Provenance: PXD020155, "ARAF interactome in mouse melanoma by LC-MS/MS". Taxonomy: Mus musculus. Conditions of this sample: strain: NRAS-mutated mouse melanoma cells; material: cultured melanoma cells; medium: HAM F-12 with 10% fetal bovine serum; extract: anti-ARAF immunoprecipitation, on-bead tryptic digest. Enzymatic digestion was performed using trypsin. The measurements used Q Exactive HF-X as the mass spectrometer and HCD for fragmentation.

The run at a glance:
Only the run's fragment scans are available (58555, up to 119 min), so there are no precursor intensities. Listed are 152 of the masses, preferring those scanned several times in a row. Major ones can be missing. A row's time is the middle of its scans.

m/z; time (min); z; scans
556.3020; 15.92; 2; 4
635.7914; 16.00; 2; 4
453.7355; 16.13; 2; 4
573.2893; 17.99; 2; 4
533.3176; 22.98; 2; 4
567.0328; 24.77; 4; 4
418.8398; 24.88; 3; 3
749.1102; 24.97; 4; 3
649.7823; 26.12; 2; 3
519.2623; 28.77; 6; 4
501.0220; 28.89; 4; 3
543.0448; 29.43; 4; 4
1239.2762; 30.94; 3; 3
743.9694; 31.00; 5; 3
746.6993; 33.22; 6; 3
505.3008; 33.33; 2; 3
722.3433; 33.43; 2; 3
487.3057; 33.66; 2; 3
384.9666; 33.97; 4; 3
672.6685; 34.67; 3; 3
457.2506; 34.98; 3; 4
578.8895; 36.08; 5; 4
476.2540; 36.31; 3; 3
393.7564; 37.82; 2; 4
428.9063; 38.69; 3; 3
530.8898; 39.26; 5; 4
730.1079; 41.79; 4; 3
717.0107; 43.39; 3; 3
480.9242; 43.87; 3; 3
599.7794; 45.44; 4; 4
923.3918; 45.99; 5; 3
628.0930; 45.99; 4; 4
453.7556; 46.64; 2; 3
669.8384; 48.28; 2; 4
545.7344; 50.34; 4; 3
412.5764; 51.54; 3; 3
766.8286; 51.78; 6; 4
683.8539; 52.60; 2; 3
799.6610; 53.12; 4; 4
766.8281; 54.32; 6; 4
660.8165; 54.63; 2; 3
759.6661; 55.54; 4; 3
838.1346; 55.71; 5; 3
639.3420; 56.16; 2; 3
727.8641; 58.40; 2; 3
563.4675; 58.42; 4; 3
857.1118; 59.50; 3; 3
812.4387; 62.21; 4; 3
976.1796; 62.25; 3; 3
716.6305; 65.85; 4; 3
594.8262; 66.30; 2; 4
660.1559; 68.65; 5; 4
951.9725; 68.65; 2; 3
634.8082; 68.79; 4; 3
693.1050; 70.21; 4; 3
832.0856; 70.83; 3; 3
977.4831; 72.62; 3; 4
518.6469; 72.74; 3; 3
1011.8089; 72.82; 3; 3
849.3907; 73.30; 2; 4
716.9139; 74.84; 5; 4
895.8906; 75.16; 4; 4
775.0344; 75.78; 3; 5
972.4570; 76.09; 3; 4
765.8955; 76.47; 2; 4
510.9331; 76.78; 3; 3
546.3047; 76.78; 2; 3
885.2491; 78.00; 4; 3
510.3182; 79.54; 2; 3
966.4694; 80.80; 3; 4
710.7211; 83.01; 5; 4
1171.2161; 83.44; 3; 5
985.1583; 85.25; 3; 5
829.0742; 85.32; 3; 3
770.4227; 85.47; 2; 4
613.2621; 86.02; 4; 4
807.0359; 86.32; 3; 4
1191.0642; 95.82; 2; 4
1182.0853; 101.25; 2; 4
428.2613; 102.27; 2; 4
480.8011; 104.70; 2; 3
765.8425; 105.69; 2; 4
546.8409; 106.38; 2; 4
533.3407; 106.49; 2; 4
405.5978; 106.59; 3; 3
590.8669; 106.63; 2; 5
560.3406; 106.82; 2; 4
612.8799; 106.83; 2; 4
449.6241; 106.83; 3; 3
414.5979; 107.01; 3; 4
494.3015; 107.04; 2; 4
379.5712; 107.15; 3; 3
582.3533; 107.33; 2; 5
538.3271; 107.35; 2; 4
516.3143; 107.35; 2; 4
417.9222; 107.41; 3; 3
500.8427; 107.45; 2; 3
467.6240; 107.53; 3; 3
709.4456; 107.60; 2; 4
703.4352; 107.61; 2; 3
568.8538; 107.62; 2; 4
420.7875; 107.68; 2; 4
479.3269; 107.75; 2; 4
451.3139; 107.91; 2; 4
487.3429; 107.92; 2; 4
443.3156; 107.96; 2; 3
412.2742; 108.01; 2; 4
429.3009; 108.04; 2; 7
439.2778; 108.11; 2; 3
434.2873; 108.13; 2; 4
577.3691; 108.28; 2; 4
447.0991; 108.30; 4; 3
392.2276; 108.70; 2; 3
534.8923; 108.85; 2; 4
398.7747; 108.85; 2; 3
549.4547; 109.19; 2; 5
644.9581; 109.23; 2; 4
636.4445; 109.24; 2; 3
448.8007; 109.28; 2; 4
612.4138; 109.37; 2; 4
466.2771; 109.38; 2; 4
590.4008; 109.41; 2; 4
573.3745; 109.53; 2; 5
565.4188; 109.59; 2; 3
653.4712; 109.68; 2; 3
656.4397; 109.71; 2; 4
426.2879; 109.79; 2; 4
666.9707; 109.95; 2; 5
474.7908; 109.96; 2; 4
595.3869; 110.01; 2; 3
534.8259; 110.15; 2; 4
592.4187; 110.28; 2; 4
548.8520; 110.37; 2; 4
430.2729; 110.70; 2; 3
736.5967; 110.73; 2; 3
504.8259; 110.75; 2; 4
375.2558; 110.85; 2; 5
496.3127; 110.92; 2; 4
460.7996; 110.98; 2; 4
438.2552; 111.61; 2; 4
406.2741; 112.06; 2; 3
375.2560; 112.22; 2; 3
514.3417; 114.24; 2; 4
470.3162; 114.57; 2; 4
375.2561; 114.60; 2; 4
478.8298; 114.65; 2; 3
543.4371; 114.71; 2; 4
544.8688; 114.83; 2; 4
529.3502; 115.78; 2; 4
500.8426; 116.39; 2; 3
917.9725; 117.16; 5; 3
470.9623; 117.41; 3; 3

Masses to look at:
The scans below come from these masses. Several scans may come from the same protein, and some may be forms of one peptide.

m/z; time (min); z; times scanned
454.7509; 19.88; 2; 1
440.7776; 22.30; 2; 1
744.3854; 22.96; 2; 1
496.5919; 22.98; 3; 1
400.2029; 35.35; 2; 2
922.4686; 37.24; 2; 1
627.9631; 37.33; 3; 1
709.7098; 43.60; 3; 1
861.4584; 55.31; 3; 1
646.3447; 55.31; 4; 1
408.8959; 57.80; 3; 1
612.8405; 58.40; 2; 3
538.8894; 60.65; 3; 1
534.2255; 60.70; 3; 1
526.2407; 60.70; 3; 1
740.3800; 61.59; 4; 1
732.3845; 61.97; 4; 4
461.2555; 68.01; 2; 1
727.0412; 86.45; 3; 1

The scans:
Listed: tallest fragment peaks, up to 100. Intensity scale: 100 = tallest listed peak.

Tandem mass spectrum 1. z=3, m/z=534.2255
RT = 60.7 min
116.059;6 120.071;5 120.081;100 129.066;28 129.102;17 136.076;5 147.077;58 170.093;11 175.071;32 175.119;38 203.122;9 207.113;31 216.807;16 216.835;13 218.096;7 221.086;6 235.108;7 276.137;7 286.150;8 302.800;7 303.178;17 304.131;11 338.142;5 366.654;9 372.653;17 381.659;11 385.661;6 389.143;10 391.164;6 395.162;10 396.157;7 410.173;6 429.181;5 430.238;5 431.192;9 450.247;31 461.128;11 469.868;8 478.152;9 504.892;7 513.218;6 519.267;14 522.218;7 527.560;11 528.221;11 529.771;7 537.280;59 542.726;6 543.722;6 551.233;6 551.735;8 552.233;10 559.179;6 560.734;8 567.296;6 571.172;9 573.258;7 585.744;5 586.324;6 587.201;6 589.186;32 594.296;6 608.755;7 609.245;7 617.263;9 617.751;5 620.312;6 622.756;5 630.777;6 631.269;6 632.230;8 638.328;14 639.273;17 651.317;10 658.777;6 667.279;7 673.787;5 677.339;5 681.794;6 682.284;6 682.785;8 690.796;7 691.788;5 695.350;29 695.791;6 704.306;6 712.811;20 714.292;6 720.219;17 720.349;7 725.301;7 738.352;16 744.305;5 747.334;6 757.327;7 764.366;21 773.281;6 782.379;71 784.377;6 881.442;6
Peak assignments: 175.119 y1; 303.178 y2; 450.247 y3; 537.280 y4; 638.328 y5; 695.350 y6; 782.379 y7; 881.442 y8; 757.327 y13(2+); 175.071 b2; 461.128 b4; 589.186 b5; 720.219 b6; 286.150 y2-NH3; 519.267 y4-H2O; 620.312 y5-H2O; 677.339 y6-H2O; 764.366 y7-H2O; 631.269 y11-H2O(2+); 304.131 b3-H2O; 571.172 b5-H2O; 147.077 a2; 528.221 prec-H2O(3+); 207.113 internal-SF-CO; 235.108 internal-SF; 276.137 internal-FQ; 120.081 Imm-F
Candidates, best first:
1. SSFDQMVSGTSFQR plus an aluminium ion in place of three protons (+23.958 Da), site not determined	strong

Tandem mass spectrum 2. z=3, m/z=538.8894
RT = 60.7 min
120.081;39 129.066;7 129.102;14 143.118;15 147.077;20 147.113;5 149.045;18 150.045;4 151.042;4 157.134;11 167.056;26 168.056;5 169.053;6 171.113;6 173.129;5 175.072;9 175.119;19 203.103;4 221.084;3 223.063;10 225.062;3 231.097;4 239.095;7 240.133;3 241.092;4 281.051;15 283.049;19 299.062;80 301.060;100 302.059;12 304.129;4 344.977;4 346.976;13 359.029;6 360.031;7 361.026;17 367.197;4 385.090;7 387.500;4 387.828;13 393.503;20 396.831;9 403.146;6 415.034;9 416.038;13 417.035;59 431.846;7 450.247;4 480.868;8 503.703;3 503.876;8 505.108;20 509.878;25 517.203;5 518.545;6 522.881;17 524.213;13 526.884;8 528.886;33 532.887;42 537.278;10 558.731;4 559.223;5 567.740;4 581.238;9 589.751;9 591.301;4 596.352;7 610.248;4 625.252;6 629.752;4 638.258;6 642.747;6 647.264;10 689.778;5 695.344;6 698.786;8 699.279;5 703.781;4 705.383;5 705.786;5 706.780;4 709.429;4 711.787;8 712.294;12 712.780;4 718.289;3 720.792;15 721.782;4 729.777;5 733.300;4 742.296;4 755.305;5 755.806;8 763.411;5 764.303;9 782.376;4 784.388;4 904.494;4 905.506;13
Against scan 1, the neutral mass is about 13.99 Da heavier. Recurring here: that scan's b2, y1, y3, y4, y6 and y7.
Peak assignments: 175.119 y1; 450.247 y3; 537.278 y4; 695.344 y6; 782.376 y7; 647.264 y11(2+); 431.846 y11(3+); 720.792 y12(2+); 480.868 y12(3+); 764.303 y13(2+); 509.878 y13(3+); 175.072 b2; 638.258 y11-H2O(2+); 711.787 y12-H2O(2+); 712.294 y12-NH3(2+); 755.305 y13-H2O(2+); 755.806 y13-NH3(2+); 304.129 b3-H2O; 147.077 a2; 532.887 prec-H2O(3+); 120.081 Imm-F
Candidates, best first:
1. SSFDQMVSGTSFQR plus a calcium ion in place of two protons (+37.947 Da), site not determined	weak

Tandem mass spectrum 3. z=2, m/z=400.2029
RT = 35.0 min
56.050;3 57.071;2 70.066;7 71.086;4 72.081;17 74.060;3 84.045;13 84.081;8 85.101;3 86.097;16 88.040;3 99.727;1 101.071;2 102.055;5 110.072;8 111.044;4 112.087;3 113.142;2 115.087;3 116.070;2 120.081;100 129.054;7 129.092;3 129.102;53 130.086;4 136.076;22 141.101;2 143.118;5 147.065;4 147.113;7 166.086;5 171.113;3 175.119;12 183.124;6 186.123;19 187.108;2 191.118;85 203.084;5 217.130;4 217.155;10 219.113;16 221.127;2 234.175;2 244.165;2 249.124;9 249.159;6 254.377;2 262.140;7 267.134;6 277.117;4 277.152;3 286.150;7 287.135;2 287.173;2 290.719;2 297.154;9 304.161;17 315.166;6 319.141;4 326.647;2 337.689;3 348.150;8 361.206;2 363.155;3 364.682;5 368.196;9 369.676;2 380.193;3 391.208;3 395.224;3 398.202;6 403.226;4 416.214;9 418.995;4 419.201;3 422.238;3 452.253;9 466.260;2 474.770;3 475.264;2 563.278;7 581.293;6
Peak assignments: 166.086 y1; 267.134 y2; 395.224 y3; 452.253 y4; 581.293 y5; 364.682 y6(2+); 219.113 b2; 348.150 b3; 249.124 y2-H2O; 563.278 y5-H2O; 191.118 a2; 287.173 internal-GKT; 297.154 internal-EGK-H2O; 315.166 internal-EGK; 416.214 internal-EGKT; 74.060 Imm-T; 84.045 Imm-E-H2O; 84.081 Imm-K-NH3; 102.055 Imm-E; 120.081 Imm-F
Candidates, best first:
1. AFEGKTF	very strong

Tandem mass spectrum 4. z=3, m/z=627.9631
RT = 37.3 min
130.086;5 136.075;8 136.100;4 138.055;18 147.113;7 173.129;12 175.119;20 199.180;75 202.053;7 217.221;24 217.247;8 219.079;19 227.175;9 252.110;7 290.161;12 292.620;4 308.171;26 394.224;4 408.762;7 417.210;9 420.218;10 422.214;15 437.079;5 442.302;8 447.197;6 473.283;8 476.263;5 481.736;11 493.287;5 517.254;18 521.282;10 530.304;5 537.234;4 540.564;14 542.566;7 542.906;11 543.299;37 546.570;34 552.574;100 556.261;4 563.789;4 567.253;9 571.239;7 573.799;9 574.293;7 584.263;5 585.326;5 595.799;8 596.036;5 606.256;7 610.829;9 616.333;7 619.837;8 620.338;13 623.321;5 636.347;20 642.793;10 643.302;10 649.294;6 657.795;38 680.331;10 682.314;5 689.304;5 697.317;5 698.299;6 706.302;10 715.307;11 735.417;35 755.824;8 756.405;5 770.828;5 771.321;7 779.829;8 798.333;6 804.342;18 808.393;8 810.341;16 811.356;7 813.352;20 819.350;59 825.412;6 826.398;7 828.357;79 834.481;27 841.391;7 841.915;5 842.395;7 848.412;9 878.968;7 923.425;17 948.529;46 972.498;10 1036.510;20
Peak assignments: 175.119 y1; 530.304 y4; 756.405 y6; 422.214 y7(2+); 715.307 y13(2+); 779.829 y14(2+); 828.357 y15(2+); 552.574 y15(3+); 227.175 b2; 825.412 y7-H2O; 826.398 y7-NH3; 706.302 y13-H2O(2+); 770.828 y14-H2O(2+); 771.321 y14-NH3(2+); 819.350 y15-H2O(2+); 199.180 a2
Candidates, best first:
1. LIPEDGPAAHSPEQVQR, carrying a calcium ion in place of two protons (+37.947 Da) at an undetermined site	strong

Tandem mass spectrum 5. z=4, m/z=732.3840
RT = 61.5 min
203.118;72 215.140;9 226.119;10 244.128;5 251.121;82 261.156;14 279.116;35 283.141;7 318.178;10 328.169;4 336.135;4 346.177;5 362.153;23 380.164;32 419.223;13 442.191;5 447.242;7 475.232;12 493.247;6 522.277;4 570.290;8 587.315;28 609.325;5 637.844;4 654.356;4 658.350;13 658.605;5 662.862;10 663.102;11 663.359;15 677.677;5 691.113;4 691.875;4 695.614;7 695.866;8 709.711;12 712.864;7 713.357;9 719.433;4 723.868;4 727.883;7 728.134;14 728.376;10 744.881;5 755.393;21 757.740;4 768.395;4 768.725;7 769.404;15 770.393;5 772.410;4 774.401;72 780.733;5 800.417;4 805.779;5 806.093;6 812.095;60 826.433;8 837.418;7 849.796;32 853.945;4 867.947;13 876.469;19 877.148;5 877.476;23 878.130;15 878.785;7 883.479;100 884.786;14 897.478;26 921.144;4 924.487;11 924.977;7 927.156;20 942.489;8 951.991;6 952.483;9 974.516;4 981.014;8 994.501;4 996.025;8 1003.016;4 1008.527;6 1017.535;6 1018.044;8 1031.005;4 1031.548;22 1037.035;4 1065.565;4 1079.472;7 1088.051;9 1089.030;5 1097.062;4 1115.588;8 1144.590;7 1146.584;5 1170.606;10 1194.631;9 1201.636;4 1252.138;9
Peak assignments: 261.156 y2; 318.178 y3; 419.223 y4; 587.315 y6; 658.350 y7; 897.478 y10; 662.862 y14(2+); 837.418 y16(2+); 942.489 y18(2+); 755.393 y21(3+); 774.401 y22(3+); 812.095 y23(3+); 849.796 y24(3+); 883.479 y25(3+); 927.156 y26(3+); 695.614 y26(4+); 279.116 b2; 380.164 b3; 493.247 b4; 663.359 b6; 800.417 b7; 522.277 b9(2+); 709.711 b18(3+); 1170.606 b21(2+); 780.733 b21(3+); 244.128 y2-NH3; 570.290 y6-NH3; 994.501 y11-H2O; 362.153 b3-H2O; 475.232 b4-H2O; 251.121 a2; 727.883 prec-H2O(4+); 728.134 prec-NH3(4+); 215.140 internal-TL; 328.169 internal-MTL-H2O; 346.177 internal-MTL; 695.866 y26(4+)+i
Candidates, best first:
1. FMTLLGHSRPIWYVGRDPAAAPATGNK	very strong

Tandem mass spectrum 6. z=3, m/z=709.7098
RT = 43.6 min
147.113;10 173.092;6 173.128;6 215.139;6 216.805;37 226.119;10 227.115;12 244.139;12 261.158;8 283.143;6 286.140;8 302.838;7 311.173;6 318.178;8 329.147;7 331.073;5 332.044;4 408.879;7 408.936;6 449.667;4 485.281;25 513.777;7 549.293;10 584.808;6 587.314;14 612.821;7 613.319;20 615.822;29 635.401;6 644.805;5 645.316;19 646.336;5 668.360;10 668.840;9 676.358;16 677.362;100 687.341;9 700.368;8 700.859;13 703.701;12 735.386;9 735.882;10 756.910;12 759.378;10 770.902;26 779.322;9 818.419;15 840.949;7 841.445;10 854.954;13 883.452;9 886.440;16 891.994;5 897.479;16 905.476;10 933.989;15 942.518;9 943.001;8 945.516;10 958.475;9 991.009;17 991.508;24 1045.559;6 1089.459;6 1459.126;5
Against scan 5, this peptide measures about 799.40 Da lighter. The peaks in common include scan 5's y2, y3, y6 and y10. Shifted by that mass, divided by the ion's charge: that scan's b21(2+) to 770.902 (b14(2+) here).
Peak assignments: 147.113 y1; 261.158 y2; 318.178 y3; 587.314 y6; 897.479 y10; 584.808 y12(2+); 613.319 y13(2+); 244.139 b2; 615.822 b10(2+); 735.386 b13(2+); 770.902 b14(2+); 854.954 b16(2+); 905.476 b17(2+); 933.989 b18(2+); 991.009 b19(2+); 735.882 y15-NH3(2+); 227.115 b2-NH3; 703.701 prec-H2O(3+); 311.173 internal-PAAA; 991.508 b19(2+)+i
Candidates, best first:
1. SRPIWYVGRDPAAAPATGNK	very strong

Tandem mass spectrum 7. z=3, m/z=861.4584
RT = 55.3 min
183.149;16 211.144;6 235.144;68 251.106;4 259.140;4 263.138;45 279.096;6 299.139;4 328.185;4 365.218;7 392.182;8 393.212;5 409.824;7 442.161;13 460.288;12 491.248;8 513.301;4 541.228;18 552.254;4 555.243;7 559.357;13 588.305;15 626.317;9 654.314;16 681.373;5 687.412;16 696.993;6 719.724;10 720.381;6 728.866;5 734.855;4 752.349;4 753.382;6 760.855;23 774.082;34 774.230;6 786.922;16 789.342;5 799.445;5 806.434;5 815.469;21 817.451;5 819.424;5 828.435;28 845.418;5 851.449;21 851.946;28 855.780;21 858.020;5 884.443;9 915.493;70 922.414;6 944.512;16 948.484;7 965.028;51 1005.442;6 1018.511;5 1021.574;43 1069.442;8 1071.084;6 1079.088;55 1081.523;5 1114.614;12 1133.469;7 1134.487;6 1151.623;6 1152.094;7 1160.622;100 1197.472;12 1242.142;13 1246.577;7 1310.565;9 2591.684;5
Peak assignments: 460.288 y4; 559.357 y5; 687.412 y6; 815.469 y7; 944.512 y8; 1114.614 y10; 786.922 y14(2+); 851.449 y15(2+); 915.493 y16(2+); 965.028 y17(2+); 1021.574 y18(2+); 1079.088 y19(2+); 719.724 y19(3+); 1160.622 y20(2+); 774.082 y20(3+); 1242.142 y21(2+); 828.435 y21(3+); 263.138 b2; 541.228 b4; 654.314 b5; 753.382 b6; 884.443 b15(2+); 948.484 b16(2+); 259.140 y2-NH3; 1151.623 y20-H2O(2+); 1152.094 y20-NH3(2+); 235.144 a2; 626.317 a5; 855.780 prec-NH3(3+); 279.096 internal-YD; 328.185 internal-DLV; 392.182 internal-YDL; 442.161 internal-YYD; 491.248 internal-YDLV; 555.243 internal-YYDL; 851.946 y15(2+)+i
Candidates, best first:
1. VYYDLVKERSSQGLEQQVAITR	very strong

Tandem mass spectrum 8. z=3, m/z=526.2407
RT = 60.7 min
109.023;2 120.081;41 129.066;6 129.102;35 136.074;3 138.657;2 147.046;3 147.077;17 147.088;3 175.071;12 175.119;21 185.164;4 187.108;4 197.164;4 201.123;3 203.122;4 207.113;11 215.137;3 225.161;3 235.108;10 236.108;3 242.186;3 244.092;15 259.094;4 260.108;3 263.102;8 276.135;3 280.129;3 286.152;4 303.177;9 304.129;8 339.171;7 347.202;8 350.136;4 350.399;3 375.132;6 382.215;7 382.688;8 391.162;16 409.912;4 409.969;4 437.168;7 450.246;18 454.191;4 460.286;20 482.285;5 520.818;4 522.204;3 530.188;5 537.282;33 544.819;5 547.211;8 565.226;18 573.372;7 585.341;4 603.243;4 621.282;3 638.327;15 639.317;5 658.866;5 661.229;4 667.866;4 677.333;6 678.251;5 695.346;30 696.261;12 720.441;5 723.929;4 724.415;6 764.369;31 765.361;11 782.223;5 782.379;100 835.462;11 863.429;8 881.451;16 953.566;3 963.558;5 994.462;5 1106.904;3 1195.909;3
Compared with scan 1, this peptide measures about 23.95 Da lighter. The peaks in common include scan 1's y1, y2, y3, y4, y5, y6, y7 and y8. Shifted by that mass: scan 1's b4 to 437.168, b5 to 565.226, b6 to 696.261.
Peak assignments: 175.119 y1; 303.177 y2; 450.246 y3; 537.282 y4; 638.327 y5; 695.346 y6; 782.379 y7; 881.451 y8; 175.071 b2; 437.168 b4; 565.226 b5; 696.261 b6; 286.152 y2-NH3; 677.333 y6-H2O; 339.171 y6-H2O(2+); 764.369 y7-H2O; 765.361 y7-NH3; 382.688 y7-H2O(2+); 863.429 y8-H2O; 304.129 b3-H2O; 547.211 b5-H2O; 678.251 b6-H2O; 147.077 a2; 187.108 internal-VS; 207.113 internal-SF-CO; 235.108 internal-SF; 244.092 internal-DQ; 260.108 internal-QM; 263.102 internal-FD; 276.135 internal-FQ; 350.136 internal-SFD; 375.132 internal-DQM; 391.162 internal-FDQ; 522.204 internal-FDQM; 120.081 Imm-F
Candidates, best first:
1. SSFDQMVSGTSFQR	very strong
Probably co-isolated: KIEEIKDFLLTAR, 3+, precursor 525.98. Ions: 242.186 b2; 347.202 y3; 460.286 y4; 573.372 y5; 720.441 y6; 963.558 y8

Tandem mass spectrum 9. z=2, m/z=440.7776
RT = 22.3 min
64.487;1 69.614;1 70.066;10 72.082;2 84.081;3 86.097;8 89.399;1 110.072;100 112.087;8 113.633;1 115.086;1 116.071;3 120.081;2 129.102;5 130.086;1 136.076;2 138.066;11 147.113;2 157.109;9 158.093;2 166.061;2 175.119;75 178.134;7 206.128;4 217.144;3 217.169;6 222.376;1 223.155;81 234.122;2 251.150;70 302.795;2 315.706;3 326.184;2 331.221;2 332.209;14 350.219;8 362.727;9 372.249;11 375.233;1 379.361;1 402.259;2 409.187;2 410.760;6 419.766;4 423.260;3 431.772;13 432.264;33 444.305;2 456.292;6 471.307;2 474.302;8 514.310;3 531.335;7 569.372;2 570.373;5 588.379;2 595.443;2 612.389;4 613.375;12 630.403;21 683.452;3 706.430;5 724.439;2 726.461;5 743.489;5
Peak assignments: 175.119 y1; 331.221 y2; 444.305 y3; 531.335 y4; 630.403 y5; 315.706 y5(2+); 743.489 y6; 372.249 y6(2+); 251.150 b2; 350.219 b3; 706.430 b6; 157.109 y1-H2O; 158.093 y1-NH3; 514.310 y4-NH3; 612.389 y5-H2O; 613.375 y5-NH3; 726.461 y6-NH3; 332.209 b3-H2O; 223.155 a2; 431.772 prec-H2O(2+); 432.264 prec-NH3(2+); 456.292 internal-VSLR; 72.082 Imm-V; 86.097 Imm-L/I; 110.072 Imm-H; 112.087 Imm-R-NH3
Candidates, best first:
1. HLVSLRR	very strong

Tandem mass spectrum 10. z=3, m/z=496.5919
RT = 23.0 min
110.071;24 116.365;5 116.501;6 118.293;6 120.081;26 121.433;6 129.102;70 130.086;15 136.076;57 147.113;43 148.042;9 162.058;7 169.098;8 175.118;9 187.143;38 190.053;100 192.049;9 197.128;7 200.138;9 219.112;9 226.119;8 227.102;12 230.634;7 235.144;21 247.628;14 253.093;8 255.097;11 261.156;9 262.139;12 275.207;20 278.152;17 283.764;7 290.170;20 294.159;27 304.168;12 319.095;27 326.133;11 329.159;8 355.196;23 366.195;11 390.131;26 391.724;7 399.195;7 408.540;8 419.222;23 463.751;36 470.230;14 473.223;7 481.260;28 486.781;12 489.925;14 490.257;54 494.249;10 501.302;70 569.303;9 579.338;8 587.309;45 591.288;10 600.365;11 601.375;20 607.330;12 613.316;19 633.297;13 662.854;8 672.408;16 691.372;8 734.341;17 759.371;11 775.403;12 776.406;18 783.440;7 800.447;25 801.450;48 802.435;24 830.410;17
Compared with scan 6, the neutral mass is about 639.35 Da lighter. Shared peaks include that scan's y1, y2, y6 and y13(2+).
Peak assignments: 147.113 y1; 261.156 y2; 419.222 y4; 490.257 y5; 587.309 y6; 294.159 y6(2+); 613.316 y13(2+); 662.854 y14(2+); 591.288 b5; 759.371 b7; 830.410 b8; 129.102 y1-H2O; 130.086 y1-NH3; 569.303 y6-H2O; 235.144 a2; 136.076 Imm-Y
Candidates, best first:
1. YVGRDPAAAPATGNK	very strong

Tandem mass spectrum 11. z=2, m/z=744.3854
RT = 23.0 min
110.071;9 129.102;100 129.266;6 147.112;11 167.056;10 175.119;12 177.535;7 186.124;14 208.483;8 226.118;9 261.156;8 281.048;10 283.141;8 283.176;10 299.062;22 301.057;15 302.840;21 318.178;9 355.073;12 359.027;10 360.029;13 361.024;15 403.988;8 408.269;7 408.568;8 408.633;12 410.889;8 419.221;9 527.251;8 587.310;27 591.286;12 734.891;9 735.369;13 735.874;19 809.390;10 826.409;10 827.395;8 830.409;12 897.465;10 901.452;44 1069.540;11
The same neutral mass as scan 10, in a different charge state and at about the same time. Recurring here: scan 10's b5, b8, y1, y2, y4 and y6.
Peak assignments: 147.112 y1; 261.156 y2; 318.178 y3; 419.221 y4; 587.310 y6; 897.465 y10; 591.286 b5; 830.409 b8; 901.452 b9; 1069.540 b11; 129.102 y1-H2O; 735.369 prec-H2O(2+); 735.874 prec-NH3(2+)
Candidates, best first:
1. YVGRDPAAAPATGNK	very strong

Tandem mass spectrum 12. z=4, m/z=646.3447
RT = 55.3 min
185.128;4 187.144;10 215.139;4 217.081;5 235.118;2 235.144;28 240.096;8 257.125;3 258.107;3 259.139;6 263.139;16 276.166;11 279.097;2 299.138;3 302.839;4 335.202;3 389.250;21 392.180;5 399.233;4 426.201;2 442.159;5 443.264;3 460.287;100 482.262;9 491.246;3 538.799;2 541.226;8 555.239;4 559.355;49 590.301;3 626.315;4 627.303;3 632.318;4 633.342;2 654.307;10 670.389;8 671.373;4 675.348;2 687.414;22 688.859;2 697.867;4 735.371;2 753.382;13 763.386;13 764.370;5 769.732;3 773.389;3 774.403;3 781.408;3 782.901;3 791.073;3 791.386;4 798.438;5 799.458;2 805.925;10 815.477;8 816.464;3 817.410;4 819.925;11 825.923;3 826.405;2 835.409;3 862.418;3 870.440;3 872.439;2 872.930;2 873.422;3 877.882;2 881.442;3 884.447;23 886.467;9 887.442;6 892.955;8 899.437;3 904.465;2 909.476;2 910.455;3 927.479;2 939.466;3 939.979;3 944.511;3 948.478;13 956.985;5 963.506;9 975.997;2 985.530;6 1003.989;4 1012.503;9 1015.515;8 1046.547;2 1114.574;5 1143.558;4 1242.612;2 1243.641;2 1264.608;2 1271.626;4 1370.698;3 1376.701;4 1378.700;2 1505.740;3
Same neutral mass as scan 7, at another charge and at about the same time. Shared peaks include scan 7's b6, b15(2+), b16(2+), y4, y5, y6, y7 and y8.
Peak assignments: 276.166 y2; 389.250 y3; 460.287 y4; 559.355 y5; 687.414 y6; 815.477 y7; 944.511 y8; 263.139 b2; 426.201 b3; 541.226 b4; 654.307 b5; 753.382 b6; 763.386 b13(2+); 819.925 b14(2+); 884.447 b15(2+); 948.478 b16(2+); 1012.503 b17(2+); 675.348 b17(3+); 769.732 b20(3+); 259.139 y2-NH3; 443.264 y4-NH3; 670.389 y6-NH3; 335.202 y6-H2O(2+); 798.438 y7-NH3; 399.233 y7-H2O(2+); 927.479 y8-NH3; 735.371 b6-H2O; 939.466 b16-H2O(2+); 1003.989 b17-NH3(2+); 235.144 a2; 626.315 a5; 185.128 internal-AI; 187.144 internal-IT-CO; 215.139 internal-IT; 240.096 internal-EQ-H2O; 257.125 internal-QQ; 258.107 internal-EQ; 279.097 internal-YD; 392.180 internal-YDL; 442.159 internal-YYD; 491.246 internal-YDLV
Candidates, best first:
1. VYYDLVKERSSQGLEQQVAITR	very strong

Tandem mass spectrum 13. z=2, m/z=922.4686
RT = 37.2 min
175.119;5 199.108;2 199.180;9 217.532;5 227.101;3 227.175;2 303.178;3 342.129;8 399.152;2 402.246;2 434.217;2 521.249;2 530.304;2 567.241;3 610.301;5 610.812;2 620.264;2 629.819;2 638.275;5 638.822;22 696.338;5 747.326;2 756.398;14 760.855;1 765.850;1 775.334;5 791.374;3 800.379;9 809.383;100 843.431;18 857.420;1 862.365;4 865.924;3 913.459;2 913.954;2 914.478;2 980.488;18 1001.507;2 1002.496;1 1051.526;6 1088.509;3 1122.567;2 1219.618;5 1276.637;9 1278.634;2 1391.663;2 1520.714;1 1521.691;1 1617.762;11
Relative to scan 4, the neutral mass is about 37.94 Da lighter. The peaks in common include that scan's b2, y1, y4 and y6. Moved by the same mass, divided by the ion's charge: scan 4's y13(2+) to 696.338, y14(2+) to 760.855, y15(2+) to 809.383.
Peak assignments: 175.119 y1; 303.178 y2; 402.246 y3; 530.304 y4; 756.398 y6; 843.431 y7; 980.488 y8; 1051.526 y9; 1122.567 y10; 1219.618 y11; 1276.637 y12; 638.822 y12(2+); 1391.663 y13; 696.338 y13(2+); 1520.714 y14; 760.855 y14(2+); 1617.762 y15; 809.383 y15(2+); 865.924 y16(2+); 227.175 b2; 1001.507 b10; 629.819 y12-H2O(2+); 800.379 y15-H2O(2+); 857.420 y16-NH3(2+); 199.180 a2; 913.459 prec-H2O(2+); 913.954 prec-NH3(2+); 199.108 internal-PE-CO; 227.101 internal-PE; 342.129 internal-PED; 399.152 internal-PEDG; 567.241 internal-PEDGPA
Candidates, best first:
1. LIPEDGPAAHSPEQVQR	very strong

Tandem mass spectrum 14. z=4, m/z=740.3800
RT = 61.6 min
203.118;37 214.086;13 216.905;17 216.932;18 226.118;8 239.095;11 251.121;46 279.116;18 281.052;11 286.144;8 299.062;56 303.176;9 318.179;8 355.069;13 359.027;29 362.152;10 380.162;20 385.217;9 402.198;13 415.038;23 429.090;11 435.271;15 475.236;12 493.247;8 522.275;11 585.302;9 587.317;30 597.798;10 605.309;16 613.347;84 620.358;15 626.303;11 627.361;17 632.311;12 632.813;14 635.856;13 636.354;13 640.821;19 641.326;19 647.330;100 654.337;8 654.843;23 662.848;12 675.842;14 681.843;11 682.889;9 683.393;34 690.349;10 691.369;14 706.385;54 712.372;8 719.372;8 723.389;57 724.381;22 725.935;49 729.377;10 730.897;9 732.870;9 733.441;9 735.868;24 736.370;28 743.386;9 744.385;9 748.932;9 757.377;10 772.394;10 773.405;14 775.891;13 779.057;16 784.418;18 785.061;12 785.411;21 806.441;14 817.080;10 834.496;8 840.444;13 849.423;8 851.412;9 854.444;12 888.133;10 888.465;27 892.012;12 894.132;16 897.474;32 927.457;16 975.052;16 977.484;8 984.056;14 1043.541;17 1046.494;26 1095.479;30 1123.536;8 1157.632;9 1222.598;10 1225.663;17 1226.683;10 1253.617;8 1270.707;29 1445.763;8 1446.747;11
Peak assignments: 318.179 y3; 587.317 y6; 729.377 y8; 897.474 y10; 662.848 y14(2+); 744.385 y15(2+); 691.369 y19(3+); 785.061 y22(3+); 894.132 y25(3+); 279.116 b2; 380.162 b3; 493.247 b4; 1043.541 b9; 522.275 b9(2+); 736.370 b12(2+); 402.198 y4-NH3; 641.326 y7-NH3; 712.372 y8-NH3; 654.337 y14-NH3(2+); 362.152 b3-H2O; 475.236 b4-H2O; 251.121 a2; 735.868 prec-H2O(4+)
Candidates, best first:
1. FMTLLGHSRPIW[Dioxidation]YVGRDPAAAPATGNK	weak

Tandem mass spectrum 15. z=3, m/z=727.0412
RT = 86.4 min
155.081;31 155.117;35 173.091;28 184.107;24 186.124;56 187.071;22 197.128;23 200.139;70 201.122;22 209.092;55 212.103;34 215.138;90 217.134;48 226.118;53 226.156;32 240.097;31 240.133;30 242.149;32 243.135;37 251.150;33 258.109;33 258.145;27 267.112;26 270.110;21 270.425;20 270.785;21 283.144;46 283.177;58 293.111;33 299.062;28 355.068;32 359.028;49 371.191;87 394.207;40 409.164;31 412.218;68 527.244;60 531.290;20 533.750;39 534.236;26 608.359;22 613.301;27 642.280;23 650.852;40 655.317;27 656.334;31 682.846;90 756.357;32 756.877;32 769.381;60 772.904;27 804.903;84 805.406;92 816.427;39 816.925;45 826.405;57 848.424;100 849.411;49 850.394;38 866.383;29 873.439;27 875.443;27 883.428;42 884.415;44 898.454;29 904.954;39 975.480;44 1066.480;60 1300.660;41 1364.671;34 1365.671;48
Peak assignments: 1364.671 y11; 682.846 y11(2+); 804.903 y13(2+); 848.424 y14(2+); 904.954 y15(2+); 243.135 b2; 371.191 b3; 258.145 y2-H2O; 875.443 y7-NH3; 772.904 y13-CH4SO(2+); 816.427 y14-CH4SO(2+); 215.138 a2; 805.406 y13(2+)+i; 816.925 y14-CH4SO(2+)+i; 1365.671 y11+i
Candidates, best first:
1. LEQISPFPFDLIM[Oxidation]REAEK	strong

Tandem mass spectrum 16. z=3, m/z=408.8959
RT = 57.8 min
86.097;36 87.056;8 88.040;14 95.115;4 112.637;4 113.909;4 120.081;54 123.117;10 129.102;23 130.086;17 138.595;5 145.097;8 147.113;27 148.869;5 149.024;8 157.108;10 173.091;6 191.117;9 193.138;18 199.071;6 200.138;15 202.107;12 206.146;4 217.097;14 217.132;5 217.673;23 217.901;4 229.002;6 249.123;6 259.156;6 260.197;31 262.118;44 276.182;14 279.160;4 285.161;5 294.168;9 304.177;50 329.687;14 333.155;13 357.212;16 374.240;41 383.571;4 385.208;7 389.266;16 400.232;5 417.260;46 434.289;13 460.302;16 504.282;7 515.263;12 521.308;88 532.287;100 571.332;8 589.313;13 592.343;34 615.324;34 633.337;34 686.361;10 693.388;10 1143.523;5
Peak assignments: 147.113 y1; 260.197 y2; 374.240 y3; 521.308 y4; 592.343 y5; 693.388 y6; 304.177 b2; 417.260 b3; 532.287 b4; 633.337 b5; 129.102 y1-H2O; 130.086 y1-NH3; 357.212 y3-NH3; 504.282 y4-NH3; 400.232 b3-NH3; 515.263 b4-NH3; 615.324 b5-H2O; 686.361 b6-H2O; 276.182 a2; 389.266 a3; 145.097 internal-TA-CO; 173.091 internal-TA; 262.118 internal-FN; 333.155 internal-AFN; 86.097 Imm-L/I; 87.056 Imm-N; 88.040 Imm-D; 120.081 Imm-F
Candidates, best first:
1. RFLDTAFNLK	very strong

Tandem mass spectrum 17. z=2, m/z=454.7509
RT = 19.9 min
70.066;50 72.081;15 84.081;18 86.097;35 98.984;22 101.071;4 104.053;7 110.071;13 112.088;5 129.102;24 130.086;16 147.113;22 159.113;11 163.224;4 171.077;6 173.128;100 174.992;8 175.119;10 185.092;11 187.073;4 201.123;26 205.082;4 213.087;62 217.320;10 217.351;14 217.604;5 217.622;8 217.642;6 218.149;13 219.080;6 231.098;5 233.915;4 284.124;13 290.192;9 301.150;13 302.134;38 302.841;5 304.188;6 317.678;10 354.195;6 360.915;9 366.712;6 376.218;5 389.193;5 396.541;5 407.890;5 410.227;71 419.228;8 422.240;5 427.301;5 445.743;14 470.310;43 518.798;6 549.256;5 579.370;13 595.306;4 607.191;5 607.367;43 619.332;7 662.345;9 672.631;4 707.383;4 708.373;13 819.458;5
Peak assignments: 205.082 y2; 302.134 y3; 595.306 y5; 708.373 y6; 201.123 b2; 470.310 b4; 607.367 b5; 304.188 b5(2+); 819.458 b7; 410.227 b7(2+); 187.073 y2-H2O; 284.124 y3-H2O; 173.128 a2; 579.370 a5; 445.743 prec-H2O(2+); 185.092 internal-PD-CO; 213.087 internal-PD; 70.066 Imm-P; 86.097 Imm-L/I; 110.071 Imm-H; 112.088 Imm-R-NH3
Candidates, best first:
1. SLLRHPDA	strong

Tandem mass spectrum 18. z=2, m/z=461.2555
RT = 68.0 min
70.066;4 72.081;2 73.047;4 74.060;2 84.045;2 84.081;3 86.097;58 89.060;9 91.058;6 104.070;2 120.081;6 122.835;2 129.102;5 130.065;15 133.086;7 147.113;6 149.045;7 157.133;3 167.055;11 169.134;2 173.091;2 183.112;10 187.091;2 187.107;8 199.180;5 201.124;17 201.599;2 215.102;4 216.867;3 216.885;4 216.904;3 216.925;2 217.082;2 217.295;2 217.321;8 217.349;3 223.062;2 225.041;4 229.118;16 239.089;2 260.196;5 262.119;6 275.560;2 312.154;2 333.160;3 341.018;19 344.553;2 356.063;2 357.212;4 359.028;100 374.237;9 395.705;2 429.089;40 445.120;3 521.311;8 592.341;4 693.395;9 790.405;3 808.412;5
Compared with scan 16, the neutral mass is about 303.17 Da lighter. Shared peaks include scan 16's y1, y2, y3, y4, y5 and y6. Moved by the same mass: scan 16's b4 to 229.118 (b2 here).
Peak assignments: 147.113 y1; 260.196 y2; 374.237 y3; 521.311 y4; 592.341 y5; 693.395 y6; 808.412 y7; 229.118 b2; 129.102 y1-H2O; 357.212 y3-NH3; 790.405 y7-H2O; 395.705 y7-H2O(2+); 312.154 b3-H2O; 201.124 a2; 74.060 Imm-T; 84.081 Imm-K-NH3; 86.097 Imm-L/I; 120.081 Imm-F
Candidates, best first:
1. LDTAFNLK	very strong

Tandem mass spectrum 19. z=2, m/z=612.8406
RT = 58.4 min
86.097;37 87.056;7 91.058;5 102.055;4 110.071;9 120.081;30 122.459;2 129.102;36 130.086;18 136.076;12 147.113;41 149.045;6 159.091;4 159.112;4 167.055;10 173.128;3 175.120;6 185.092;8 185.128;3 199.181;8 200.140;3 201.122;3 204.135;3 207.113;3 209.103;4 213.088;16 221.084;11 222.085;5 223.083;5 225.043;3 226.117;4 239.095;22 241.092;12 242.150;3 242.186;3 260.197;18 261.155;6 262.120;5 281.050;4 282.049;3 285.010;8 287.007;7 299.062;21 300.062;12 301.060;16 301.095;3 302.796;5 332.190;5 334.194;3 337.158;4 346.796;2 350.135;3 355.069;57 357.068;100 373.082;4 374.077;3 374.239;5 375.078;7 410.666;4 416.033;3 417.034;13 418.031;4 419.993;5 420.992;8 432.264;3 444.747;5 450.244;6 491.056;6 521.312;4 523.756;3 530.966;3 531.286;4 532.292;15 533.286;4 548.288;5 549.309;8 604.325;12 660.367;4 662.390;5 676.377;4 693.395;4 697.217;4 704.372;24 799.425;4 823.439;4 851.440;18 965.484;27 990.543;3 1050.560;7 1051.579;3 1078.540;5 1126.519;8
Same neutral mass as scan 16, in a different charge state. The peaks in common include that scan's b4, y1, y2, y3, y4 and y6.
Peak assignments: 147.113 y1; 260.197 y2; 374.239 y3; 521.312 y4; 693.395 y6; 532.292 b4; 704.372 b6; 851.440 b7; 965.484 b8; 129.102 y1-H2O; 130.086 y1-NH3; 242.186 y2-H2O; 1050.560 y9-H2O; 676.377 a6; 604.325 prec-NH3(2+); 86.097 Imm-L/I; 87.056 Imm-N; 120.081 Imm-F
Candidates, best first:
1. RFLDTAFNLK	very strong

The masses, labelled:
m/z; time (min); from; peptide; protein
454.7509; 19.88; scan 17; SLLRHPDA; Ogdhl
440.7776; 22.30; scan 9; HLVSLRR; Ogdhl
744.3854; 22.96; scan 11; YVGRDPAAAPATGNK; Ogdhl
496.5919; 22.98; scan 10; YVGRDPAAAPATGNK; Ogdhl
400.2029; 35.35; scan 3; AFEGKTF; Ogdhl
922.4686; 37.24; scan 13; LIPEDGPAAHSPEQVQR; Ogdhl
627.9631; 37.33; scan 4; LIPEDGPAAHSPEQVQR + a calcium ion in place of two protons (+37.947 Da) (site open); Ogdhl
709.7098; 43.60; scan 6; SRPIWYVGRDPAAAPATGNK; Ogdhl
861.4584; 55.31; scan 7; VYYDLVKERSSQGLEQQVAITR; Ogdhl
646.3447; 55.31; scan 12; VYYDLVKERSSQGLEQQVAITR; Ogdhl
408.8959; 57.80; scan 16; RFLDTAFNLK; Ogdhl
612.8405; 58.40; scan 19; RFLDTAFNLK; Ogdhl
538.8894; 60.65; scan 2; SSFDQMVSGTSFQR + a calcium ion in place of two protons (+37.947 Da) (site open) (uncertain); Ogdhl, if the peptide is right
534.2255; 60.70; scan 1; SSFDQMVSGTSFQR plus an aluminium ion in place of three protons (+23.958 Da), site not determined; Ogdhl
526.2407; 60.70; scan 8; SSFDQMVSGTSFQR; Ogdhl
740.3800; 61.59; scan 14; FMTLLGHSRPIW[Dioxidation]YVGRDPAAAPATGNK (only a guess); Ogdhl, if the peptide is right
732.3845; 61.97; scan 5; FMTLLGHSRPIWYVGRDPAAAPATGNK; Ogdhl
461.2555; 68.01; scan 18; LDTAFNLK; Ogdhl
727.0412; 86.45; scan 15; LEQISPFPFDLIM[Oxidation]REAEK; Ogdhl

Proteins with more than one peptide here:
- Scans 1, 3, 4, 5, 6, 7, 8, 9, 10, 11, 12, 13, 15, 16, 17, 18 and 19: 12 peptides of 2-oxoglutarate dehydrogenase-like, mitochondrial (Ogdhl, B2RXT3). These scans cover residues 847-854, 856-886, 894-933, 959-985 and 988-1010 of its 1010 residues. Scans 2 and 14 may belong here too.